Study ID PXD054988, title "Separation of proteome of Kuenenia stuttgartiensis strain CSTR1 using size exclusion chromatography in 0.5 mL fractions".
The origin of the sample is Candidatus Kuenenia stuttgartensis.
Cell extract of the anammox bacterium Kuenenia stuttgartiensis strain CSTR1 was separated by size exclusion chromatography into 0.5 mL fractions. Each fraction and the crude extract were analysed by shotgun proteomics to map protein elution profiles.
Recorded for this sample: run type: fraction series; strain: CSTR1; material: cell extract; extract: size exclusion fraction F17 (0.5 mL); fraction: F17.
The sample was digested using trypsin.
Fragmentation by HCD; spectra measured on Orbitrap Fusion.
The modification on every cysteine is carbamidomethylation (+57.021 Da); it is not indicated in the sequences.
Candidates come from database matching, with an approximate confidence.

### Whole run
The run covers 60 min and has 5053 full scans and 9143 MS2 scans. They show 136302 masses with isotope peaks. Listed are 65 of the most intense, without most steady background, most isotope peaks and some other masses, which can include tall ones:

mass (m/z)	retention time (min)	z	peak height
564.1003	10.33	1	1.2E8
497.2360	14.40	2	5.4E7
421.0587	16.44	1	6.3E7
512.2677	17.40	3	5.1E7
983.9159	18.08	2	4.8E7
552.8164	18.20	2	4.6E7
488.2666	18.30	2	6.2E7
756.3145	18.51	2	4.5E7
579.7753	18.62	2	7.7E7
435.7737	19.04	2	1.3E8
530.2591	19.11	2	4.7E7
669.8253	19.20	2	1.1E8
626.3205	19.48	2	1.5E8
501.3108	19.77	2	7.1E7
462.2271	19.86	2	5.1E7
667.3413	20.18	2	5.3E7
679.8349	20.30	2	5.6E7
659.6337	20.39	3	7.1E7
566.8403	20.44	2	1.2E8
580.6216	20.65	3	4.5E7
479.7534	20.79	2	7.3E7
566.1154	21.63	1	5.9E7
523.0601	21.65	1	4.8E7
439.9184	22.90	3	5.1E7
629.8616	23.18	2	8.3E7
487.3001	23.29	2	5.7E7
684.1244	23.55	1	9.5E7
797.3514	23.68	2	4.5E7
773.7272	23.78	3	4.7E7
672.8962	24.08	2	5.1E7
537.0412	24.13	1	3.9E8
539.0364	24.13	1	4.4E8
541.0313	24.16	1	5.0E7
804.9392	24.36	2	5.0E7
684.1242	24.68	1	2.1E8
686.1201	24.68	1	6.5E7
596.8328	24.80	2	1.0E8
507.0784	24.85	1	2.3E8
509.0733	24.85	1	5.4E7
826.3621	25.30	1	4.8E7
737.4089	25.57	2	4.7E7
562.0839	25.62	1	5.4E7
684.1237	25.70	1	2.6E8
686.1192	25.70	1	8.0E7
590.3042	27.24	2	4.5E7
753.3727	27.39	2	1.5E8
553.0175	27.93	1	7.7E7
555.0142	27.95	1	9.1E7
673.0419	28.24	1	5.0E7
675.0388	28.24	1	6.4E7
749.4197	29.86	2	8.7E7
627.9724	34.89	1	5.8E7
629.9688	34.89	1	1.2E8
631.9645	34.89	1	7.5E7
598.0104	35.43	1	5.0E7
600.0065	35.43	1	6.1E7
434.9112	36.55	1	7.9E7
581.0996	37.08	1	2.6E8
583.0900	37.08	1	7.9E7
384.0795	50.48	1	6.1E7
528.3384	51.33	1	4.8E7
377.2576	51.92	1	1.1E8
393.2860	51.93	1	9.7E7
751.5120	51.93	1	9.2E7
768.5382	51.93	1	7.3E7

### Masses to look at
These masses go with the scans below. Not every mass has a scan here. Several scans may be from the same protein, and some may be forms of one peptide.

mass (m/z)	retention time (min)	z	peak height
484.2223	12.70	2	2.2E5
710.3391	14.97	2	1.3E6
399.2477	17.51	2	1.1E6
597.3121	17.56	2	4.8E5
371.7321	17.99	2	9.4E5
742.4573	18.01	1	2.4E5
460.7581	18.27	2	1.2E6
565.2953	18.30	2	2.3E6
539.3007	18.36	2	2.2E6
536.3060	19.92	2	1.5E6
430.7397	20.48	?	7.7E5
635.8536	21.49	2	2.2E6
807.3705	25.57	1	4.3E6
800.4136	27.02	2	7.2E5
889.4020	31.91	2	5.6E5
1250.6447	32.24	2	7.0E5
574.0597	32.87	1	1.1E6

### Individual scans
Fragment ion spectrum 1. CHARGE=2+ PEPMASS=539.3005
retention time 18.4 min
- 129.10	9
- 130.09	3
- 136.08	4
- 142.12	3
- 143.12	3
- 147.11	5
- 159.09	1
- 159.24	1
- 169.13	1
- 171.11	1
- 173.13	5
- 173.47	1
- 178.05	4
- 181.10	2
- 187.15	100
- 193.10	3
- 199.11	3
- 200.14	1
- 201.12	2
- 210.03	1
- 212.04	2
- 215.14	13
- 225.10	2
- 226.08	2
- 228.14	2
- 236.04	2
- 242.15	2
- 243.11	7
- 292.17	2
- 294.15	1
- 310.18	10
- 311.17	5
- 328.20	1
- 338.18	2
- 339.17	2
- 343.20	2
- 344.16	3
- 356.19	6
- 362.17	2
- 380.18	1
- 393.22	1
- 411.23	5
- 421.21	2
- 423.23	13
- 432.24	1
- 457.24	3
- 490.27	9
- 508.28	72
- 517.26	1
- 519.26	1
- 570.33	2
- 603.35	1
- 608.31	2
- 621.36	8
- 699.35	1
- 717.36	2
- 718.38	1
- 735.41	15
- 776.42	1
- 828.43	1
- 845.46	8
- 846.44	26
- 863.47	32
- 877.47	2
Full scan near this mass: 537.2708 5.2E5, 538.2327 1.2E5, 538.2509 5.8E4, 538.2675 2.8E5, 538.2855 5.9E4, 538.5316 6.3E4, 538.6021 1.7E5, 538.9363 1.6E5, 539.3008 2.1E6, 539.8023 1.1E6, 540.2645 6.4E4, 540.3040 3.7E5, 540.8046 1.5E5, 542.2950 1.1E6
Labelled peaks: 187.15 a2, 508.28 y4, 863.47 y7, 846.44 y7-NH3, 735.41 y6, 423.23 y7-H2O 2+, 215.14 b2, 310.18 y2, 129.10 y1-H2O, 490.27 y4-H2O, 845.46 y7-H2O, 621.36 y5, 243.11 int QN, 356.19 int IQN, 147.11 y1, 411.23 y3, 136.08 immonium Y, 344.16 int PTY-H2O, 199.11 int PT, 457.24 b4, 130.09 y1-NH3, 343.20 b3, 362.17 int PTY, 228.14 int NI, 181.10 int PT-H2O, 242.15 int IQ, 570.33 b5, 292.17 y2-H2O, 432.24 y7 2+, 200.14 int NI-CO, 718.38 y6-NH3, 171.11 int PT-CO, 393.22 y3-H2O, 603.35 y5-H2O
Peptide call: TIQNIPTYK
ID confidence: 99%
Not ruled out: none

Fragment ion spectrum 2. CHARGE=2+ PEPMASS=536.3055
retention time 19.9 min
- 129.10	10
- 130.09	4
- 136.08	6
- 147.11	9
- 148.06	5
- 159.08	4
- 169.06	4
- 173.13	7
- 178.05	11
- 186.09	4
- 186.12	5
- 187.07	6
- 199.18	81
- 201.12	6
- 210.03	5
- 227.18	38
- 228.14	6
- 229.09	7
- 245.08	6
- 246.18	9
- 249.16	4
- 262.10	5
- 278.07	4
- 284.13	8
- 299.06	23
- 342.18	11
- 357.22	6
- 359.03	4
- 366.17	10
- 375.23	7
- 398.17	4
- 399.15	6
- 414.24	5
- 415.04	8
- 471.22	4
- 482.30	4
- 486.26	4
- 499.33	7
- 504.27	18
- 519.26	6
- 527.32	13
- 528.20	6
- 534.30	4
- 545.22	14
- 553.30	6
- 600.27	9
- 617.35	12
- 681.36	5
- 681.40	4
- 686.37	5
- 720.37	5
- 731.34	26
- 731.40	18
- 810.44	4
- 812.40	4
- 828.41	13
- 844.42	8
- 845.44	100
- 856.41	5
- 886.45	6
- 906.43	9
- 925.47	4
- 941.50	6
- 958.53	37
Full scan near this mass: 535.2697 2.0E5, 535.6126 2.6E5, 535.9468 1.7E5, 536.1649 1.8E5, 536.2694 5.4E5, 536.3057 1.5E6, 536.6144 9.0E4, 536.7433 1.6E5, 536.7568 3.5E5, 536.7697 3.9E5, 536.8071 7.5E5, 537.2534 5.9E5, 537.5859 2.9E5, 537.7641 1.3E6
Labelled peaks: 845.44 y7, 199.18 a2, 227.18 b2, 958.53 y8, 731.40 y6, 504.27 y4, 828.41 y7-NH3, 617.35 y5, 342.18 int LNN, 129.10 y1-H2O, 246.18 y2, 147.11 y1, 229.09 int NN, 375.23 y3, 228.14 int LN, 941.50 y8-NH3, 357.22 y3-H2O, 471.22 int NNIE, 486.26 y4-H2O, 130.09 y1-NH3
Peptide call: ILNNIEEVK
ID confidence: 99%
Not ruled out: none

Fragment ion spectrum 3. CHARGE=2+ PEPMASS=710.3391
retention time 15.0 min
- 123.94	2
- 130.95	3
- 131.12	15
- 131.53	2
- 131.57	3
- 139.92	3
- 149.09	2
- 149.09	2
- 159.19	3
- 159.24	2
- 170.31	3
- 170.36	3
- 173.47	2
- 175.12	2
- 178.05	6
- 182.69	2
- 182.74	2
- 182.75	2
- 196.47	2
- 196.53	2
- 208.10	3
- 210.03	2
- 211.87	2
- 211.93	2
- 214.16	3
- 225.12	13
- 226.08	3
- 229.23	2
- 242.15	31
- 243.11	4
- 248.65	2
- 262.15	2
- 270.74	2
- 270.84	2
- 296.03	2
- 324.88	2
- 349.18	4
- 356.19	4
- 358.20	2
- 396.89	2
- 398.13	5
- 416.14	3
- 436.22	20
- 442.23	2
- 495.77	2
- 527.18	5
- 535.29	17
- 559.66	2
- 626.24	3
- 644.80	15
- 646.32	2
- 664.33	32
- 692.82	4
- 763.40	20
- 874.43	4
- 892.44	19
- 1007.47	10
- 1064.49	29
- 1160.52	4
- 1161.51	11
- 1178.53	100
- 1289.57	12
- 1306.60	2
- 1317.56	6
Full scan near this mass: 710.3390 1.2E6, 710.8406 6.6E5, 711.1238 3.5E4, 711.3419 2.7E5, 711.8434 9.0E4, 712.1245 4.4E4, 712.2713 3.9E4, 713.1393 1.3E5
Labelled peaks: 1178.53 y11, 664.33 y6, 242.15 b2, 1064.49 y10, 763.40 y7, 436.22 y4, 892.44 y8, 535.29 y5, 644.80 y12-H2O 2+, 225.12 b2-NH3, 1289.57 y12-NH3, 1161.51 y11-NH3, 1007.47 y9, 356.19 b3, 1160.52 y11-H2O, 243.11 int QN, 349.18 y3, 874.43 y8-H2O, 416.14 int NGDE, 214.16 a2, 646.32 y6-H2O, 175.12 y1, 262.15 y2, 1306.60 y12
Peptide call: IQNGDEVEVSSSR
ID confidence: 99%
Not ruled out: none

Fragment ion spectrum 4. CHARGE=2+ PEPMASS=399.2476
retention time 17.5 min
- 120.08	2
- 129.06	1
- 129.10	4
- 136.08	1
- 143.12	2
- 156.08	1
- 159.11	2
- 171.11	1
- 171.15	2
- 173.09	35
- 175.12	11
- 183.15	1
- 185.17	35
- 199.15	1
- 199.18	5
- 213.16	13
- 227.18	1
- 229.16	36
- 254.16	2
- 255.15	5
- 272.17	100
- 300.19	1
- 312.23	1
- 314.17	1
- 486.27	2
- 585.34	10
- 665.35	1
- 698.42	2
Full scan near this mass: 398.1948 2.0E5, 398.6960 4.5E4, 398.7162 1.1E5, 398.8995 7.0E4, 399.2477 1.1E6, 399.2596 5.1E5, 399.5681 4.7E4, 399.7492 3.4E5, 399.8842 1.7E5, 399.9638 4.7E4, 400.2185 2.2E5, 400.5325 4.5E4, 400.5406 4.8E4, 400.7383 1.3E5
Labelled peaks: 272.17 y2, 185.17 a2, 213.16 b2, 175.12 y1, 585.34 y5, 255.15 y2-NH3, 171.15 int VV-CO, 486.27 y4, 254.16 y2-H2O, 698.42 y6, 312.23 b3, 199.15 int VV, 314.17 int VVD
Peptide call: VIVVDPR
ID confidence: 99%
Not ruled out: none

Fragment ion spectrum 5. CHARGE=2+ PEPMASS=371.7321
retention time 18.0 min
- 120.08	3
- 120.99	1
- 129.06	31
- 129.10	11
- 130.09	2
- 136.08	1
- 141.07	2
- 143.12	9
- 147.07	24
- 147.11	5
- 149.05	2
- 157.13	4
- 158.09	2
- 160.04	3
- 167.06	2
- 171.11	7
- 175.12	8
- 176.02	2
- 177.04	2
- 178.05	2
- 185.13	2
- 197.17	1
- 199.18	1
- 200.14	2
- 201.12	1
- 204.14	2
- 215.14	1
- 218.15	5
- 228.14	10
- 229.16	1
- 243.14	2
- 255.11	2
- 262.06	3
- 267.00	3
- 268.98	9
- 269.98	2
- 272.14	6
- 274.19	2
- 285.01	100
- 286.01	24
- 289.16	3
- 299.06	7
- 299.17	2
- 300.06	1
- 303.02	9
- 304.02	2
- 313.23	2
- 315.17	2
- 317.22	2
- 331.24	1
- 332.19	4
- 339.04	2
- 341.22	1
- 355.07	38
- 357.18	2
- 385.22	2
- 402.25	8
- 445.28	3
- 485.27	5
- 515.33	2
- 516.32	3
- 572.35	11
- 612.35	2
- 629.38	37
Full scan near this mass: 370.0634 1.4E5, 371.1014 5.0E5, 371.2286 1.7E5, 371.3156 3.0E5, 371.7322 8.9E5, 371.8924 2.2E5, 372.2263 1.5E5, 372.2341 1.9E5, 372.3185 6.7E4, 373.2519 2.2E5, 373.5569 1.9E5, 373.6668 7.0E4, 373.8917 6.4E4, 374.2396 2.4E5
Labelled peaks: 629.38 y6, 572.35 y5, 228.14 b3, 143.12 a2, 402.25 y3, 175.12 y1, 171.11 b2, 272.14 y2-NH3, 289.16 y2, 612.35 y6-NH3, 158.09 y1-NH3, 385.22 y3-NH3, 313.23 a4, 515.33 y4, 200.14 a3, 341.22 b4
Peptide call: LGGLINR
ID confidence: 99%
Not ruled out: none

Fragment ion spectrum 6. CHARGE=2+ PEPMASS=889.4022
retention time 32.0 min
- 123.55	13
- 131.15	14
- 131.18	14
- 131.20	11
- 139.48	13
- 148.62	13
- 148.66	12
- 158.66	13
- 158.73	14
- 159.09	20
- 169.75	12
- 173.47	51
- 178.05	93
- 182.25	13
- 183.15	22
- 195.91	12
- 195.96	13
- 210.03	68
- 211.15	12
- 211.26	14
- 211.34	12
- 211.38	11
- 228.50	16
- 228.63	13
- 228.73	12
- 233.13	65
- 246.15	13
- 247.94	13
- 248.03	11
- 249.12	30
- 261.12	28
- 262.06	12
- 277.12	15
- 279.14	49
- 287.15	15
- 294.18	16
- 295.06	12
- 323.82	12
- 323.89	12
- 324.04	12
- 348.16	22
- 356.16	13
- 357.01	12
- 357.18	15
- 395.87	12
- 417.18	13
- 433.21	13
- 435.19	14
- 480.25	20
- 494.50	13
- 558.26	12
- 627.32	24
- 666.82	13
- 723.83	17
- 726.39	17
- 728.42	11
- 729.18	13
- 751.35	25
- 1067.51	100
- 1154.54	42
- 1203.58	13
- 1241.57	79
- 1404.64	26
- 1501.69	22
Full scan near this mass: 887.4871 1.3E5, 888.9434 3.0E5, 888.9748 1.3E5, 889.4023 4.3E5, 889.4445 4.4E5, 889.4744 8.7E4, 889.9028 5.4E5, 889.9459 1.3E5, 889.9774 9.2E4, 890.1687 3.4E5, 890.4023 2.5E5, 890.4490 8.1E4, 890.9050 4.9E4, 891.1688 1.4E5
Labelled peaks: 1067.51 y9, 1241.57 y11, 1154.54 y10, 249.12 a2, 1404.64 y12, 751.35 y13 2+, 627.32 y5, 348.16 int PYS, 1501.69 y13, 480.25 y4, 726.39 y6, 294.18 y2, 277.12 b2, 435.19 int PYSS, 356.16 b3-H2O, 433.21 int VFGE
Peptide call: EFPYSSPEDVFGEFK
ID confidence: 99%
Not ruled out: none

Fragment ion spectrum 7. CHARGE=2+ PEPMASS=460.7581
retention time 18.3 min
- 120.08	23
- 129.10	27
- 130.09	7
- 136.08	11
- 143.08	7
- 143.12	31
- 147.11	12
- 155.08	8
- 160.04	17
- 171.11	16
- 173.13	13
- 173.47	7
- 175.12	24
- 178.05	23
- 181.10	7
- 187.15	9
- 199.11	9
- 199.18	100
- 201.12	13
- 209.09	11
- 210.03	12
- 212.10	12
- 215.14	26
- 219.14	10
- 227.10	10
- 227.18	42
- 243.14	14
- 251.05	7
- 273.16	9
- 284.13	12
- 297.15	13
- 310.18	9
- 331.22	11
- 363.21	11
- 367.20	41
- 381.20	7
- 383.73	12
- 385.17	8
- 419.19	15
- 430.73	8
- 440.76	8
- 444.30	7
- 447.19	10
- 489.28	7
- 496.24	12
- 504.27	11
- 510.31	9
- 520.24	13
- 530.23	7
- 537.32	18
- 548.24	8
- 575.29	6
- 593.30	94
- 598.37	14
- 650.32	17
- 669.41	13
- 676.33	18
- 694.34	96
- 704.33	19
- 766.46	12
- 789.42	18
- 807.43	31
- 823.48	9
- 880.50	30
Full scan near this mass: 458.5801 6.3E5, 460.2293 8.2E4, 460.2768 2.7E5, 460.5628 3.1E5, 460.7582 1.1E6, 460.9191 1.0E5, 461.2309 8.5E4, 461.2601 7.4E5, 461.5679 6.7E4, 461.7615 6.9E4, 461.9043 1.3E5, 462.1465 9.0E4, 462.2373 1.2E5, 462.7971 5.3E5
Labelled peaks: 199.18 a2, 694.34 y6, 593.30 y5, 227.18 b2, 367.20 y3, 807.43 y7, 129.10 y1-H2O, 215.14 int LT, 789.42 y7-H2O, 676.33 y6-H2O, 171.11 int TP-CO, 297.15 y5 2+, 147.11 y1, 284.13 int PEG, 496.24 y4, 209.09 int PE-H2O, 136.08 immonium Y, 227.10 int PE, 447.19 int PEGY, 187.15 int LT-CO, 199.11 int TP, 310.18 y2, 385.17 int TPEG, 181.10 int TP-H2O, 130.09 y1-NH3, 575.29 y5-H2O
Peptide call: ILTPEGYK
ID confidence: 99%
Not ruled out: none

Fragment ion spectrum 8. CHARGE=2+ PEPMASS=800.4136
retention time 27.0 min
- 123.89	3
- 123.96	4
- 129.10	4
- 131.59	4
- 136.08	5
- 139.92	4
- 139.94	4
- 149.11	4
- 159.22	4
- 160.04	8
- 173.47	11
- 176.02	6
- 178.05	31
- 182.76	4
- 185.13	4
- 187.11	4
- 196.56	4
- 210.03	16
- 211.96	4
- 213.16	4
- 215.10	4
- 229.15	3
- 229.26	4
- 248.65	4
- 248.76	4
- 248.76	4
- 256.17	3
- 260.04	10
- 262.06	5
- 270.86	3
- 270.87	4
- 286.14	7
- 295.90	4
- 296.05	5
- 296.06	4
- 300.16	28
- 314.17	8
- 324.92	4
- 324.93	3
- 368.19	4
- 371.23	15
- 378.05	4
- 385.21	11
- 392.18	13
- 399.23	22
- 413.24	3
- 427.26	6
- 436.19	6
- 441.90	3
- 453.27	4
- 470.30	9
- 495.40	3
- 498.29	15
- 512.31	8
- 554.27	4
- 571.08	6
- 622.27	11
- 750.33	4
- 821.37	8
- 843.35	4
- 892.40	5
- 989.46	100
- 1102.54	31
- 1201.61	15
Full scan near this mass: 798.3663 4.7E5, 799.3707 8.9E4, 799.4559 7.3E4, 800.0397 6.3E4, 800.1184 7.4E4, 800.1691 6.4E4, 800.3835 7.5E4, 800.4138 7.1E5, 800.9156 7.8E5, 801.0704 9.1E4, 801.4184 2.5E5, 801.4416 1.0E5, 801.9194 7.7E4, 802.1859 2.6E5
Labelled peaks: 989.46 y8, 1102.54 y9, 300.16 b3, 399.23 b4, 498.29 b5, 371.23 a4, 1201.61 y10, 385.21 int ADVV, 622.27 y4, 470.30 a5, 821.37 y6, 314.17 int DVV, 286.14 int ADV, 436.19 y3, 427.26 int DVVL, 892.40 y7, 368.19 int PAAQ, 750.33 y5, 129.10 y1-H2O, 185.13 b2, 215.10 int DV, 554.27 int PAAQW, 187.11 int DV-CO, 213.16 int VL
Peptide call: LADVVLPAAQWCEK
ID confidence: 99%
Not ruled out: none

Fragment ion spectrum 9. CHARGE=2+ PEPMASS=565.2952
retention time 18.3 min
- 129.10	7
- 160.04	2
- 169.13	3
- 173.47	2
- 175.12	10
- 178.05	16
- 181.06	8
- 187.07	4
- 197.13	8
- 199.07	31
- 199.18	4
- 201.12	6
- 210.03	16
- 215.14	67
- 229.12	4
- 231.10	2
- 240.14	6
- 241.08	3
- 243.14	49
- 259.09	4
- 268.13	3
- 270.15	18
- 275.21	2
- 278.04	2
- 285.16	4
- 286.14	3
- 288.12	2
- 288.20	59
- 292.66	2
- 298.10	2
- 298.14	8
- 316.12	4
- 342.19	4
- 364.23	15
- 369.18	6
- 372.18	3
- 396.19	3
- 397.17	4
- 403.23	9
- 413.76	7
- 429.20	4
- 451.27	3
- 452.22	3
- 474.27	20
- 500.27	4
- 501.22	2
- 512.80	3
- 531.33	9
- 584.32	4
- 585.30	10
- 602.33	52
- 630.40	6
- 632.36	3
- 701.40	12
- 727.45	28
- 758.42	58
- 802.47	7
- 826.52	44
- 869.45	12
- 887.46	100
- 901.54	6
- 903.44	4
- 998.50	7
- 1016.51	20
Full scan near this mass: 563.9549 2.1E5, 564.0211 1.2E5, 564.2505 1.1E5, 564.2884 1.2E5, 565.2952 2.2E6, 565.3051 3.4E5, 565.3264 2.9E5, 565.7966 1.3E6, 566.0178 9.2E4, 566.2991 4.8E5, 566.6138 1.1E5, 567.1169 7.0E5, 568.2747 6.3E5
Labelled peaks: 887.46 y8, 215.14 a2, 288.20 y2, 758.42 y7, 602.33 y5, 243.14 b2, 474.27 y4, 1016.51 y9, 701.40 y6, 869.45 y8-H2O, 585.30 y5-NH3, 175.12 y1, 403.23 y3, 998.50 y9-H2O, 201.12 int DL-CO, 429.20 b4, 187.07 int EG, 285.16 int GVQ, 259.09 int EE, 316.12 int EEG, 584.32 y5-H2O, 229.12 int DL, 372.18 b3, 241.08 int EE-H2O, 268.13 int EGV-H2O, 286.14 int EGV, 231.10 int EE-CO, 292.66 y5-H2O 2+, 298.10 int EEG-H2O
Peptide call: LEEGVQADLR
ID confidence: 99%
Not ruled out: none

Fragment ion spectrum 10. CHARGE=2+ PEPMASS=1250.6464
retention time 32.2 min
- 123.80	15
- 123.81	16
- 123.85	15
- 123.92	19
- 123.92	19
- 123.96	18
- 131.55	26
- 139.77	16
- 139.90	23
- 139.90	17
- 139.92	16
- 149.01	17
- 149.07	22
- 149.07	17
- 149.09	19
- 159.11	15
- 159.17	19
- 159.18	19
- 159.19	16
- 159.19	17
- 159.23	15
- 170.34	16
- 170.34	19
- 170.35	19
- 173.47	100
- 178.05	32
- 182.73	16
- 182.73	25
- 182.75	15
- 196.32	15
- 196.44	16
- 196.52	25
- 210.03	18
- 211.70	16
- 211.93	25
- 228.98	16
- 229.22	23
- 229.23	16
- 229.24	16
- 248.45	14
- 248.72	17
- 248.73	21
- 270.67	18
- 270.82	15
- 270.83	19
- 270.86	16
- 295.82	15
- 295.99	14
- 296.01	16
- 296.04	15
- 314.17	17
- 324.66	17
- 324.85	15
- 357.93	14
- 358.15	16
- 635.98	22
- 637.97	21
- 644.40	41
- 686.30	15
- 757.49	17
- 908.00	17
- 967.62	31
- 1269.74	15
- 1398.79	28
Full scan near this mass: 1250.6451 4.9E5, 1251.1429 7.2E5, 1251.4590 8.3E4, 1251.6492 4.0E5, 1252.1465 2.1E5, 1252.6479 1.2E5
Labelled peaks: -
Peptide call: no reliable match

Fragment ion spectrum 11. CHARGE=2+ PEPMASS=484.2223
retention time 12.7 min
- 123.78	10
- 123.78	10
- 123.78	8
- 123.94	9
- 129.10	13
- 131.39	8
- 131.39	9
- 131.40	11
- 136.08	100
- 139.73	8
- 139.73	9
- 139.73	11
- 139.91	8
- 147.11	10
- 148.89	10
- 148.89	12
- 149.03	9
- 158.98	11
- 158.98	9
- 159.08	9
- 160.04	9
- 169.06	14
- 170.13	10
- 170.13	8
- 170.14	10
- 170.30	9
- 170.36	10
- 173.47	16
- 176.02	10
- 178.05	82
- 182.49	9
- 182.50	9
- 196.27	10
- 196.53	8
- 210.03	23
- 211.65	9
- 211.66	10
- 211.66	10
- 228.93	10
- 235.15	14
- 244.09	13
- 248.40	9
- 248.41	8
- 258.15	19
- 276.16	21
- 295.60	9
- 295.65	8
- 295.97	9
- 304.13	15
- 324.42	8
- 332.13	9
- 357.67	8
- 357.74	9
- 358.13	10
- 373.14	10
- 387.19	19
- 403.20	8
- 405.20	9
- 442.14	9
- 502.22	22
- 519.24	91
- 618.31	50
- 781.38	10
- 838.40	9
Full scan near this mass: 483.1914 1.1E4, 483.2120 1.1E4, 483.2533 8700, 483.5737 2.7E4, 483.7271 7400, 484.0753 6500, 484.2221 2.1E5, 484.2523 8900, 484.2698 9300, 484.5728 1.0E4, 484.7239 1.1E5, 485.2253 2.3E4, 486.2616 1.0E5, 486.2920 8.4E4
Labelled peaks: 136.08 immonium Y, 519.24 y4, 618.31 y5, 502.22 y4-NH3, 276.16 y2, 387.19 y3-H2O, 258.15 y2-H2O, 169.06 b2-H2O, 244.09 int NE, 129.10 y1-H2O, 147.11 y1, 781.38 y6, 373.14 int NEE, 838.40 y7, 332.13 b3-H2O, 159.08 a2, 405.20 y3
Peptide call: EGYVNEEK
ID confidence: 99%
Not ruled out: none

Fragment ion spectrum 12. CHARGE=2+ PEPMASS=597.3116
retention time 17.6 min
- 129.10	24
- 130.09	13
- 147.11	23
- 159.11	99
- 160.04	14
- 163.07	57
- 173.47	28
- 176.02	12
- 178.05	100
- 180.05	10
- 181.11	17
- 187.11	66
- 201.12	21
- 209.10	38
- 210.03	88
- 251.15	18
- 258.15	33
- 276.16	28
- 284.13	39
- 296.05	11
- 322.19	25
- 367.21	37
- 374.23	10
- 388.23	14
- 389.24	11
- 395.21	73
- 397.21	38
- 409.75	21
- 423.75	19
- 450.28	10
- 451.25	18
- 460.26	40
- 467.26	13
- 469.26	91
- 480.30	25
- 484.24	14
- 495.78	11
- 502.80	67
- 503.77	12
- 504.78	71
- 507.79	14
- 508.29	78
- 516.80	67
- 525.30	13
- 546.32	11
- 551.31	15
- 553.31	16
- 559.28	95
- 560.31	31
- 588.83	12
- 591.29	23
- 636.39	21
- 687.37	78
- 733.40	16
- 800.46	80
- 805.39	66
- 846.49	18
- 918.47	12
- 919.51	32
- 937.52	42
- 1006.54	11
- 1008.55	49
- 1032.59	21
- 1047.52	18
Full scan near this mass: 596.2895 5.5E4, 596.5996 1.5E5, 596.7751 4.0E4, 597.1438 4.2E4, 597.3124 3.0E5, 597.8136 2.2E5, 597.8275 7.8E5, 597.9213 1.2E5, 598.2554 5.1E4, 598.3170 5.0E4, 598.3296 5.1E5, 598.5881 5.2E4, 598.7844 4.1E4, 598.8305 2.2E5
Labelled peaks: 805.39 b7, 258.15 y2-H2O, 276.16 y2, 129.10 y1-H2O, 591.29 b5, 147.11 y1, 1047.52 b9, 130.09 y1-NH3, 918.47 b8, 389.24 y3
Peptide call: RVGYDVDIEK
ID confidence: 75%
Not ruled out: something unlisted (confidence 25%)

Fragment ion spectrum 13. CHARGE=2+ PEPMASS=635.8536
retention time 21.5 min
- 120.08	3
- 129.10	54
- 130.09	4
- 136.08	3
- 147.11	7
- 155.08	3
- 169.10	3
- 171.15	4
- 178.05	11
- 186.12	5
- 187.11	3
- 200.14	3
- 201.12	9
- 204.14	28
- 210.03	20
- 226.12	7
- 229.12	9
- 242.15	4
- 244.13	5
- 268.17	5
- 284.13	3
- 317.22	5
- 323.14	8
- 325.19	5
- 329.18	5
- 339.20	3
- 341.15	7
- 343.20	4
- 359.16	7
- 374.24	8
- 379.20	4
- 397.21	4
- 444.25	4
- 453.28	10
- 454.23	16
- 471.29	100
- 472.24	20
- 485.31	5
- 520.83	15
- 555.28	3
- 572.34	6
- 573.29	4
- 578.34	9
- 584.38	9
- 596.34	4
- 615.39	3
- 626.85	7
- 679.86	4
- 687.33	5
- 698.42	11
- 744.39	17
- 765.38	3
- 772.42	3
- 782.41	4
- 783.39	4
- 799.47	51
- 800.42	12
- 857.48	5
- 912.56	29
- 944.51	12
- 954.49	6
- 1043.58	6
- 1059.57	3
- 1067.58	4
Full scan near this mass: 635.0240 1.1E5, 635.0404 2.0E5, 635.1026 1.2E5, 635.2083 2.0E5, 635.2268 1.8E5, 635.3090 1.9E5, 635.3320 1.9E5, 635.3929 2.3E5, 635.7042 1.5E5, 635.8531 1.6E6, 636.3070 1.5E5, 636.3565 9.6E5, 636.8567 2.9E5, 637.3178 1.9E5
Labelled peaks: 471.29 y5, 129.10 y1-H2O, 799.47 y8, 912.56 y9, 204.14 y2, 472.24 b4, 454.23 b4-H2O, 520.83 y10 2+, 800.42 b7, 698.42 y7, 584.38 y6, 578.34 y11 2+, 374.24 y4, 359.16 b3, 341.15 b3-H2O, 626.85 precursor-H2O 2+, 147.11 y1, 954.49 b9, 268.17 int IPG, 186.12 y2-H2O, 244.13 int DK, 325.19 int NIP, 329.18 int LTN, 687.33 b6, 317.22 y3, 573.29 b5, 1067.58 b10, 783.39 b7-NH3, 782.41 b7-H2O, 444.25 a4, 130.09 y1-NH3, 155.08 int PG, 772.42 a7, 555.28 b5-H2O, 187.11 y2-NH3
Peptide call: DDKLTNIPGIGK
ID confidence: 99%
Not ruled out: none
Probably co-isolated: EVVSIGDSPLQK (2+, m/z 636.34): 229.12 b2, 485.31 y4, 572.34 y5, 744.39 y7, 857.48 y8, 944.51 y9, 1043.58 y10

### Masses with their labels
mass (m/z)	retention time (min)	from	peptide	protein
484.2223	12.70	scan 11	EGYVNEEK	napA
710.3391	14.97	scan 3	IQNGDEVEVSSSR	napA
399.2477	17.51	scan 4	VIVVDPR	napA
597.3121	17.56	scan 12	RVGYDVDIEK (uncertain)	polX, if the peptide is right
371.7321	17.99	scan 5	LGGLINR	glmS
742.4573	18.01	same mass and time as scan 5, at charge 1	LGGLINR	glmS
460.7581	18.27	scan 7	ILTPEGYK	glmS
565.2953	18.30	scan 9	LEEGVQADLR	polX
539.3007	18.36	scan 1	TIQNIPTYK	glmS
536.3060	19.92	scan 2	ILNNIEEVK	glmS
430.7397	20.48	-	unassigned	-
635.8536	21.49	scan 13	DDKLTNIPGIGK	polX
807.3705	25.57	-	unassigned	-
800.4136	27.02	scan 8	LADVVLPAAQWCEK	napA
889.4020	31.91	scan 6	EFPYSSPEDVFGEFK	napA
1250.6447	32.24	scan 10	unassigned	-
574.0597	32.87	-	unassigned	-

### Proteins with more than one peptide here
- Scans 1, 2, 5 and 7: 4 peptides of Glutamine--fructose-6-phosphate aminotransferase [isomerizing] (glmS, Q1PYG0, Kuenenia stuttgartiensis). These scans cover residues 213-220, 223-231, 280-286 and 529-537 of its 608 residues.
- Scans 3, 4, 6, 8 and 11: 5 peptides of Similar to FeS molybdopterin oxidoreductase proteins (napA, Q1PVH1, Kuenenia stuttgartiensis). These scans cover residues 208-214, 247-254, 451-464, 507-521 and 637-649 of its 715 residues.
- Scans 9 and 13: 2 peptides of DNA polymerase beta (polX, Q1Q353, Kuenenia stuttgartiensis). These scans cover residues 50-61 and 234-243 of its 578 residues. Scan 12 may belong here too.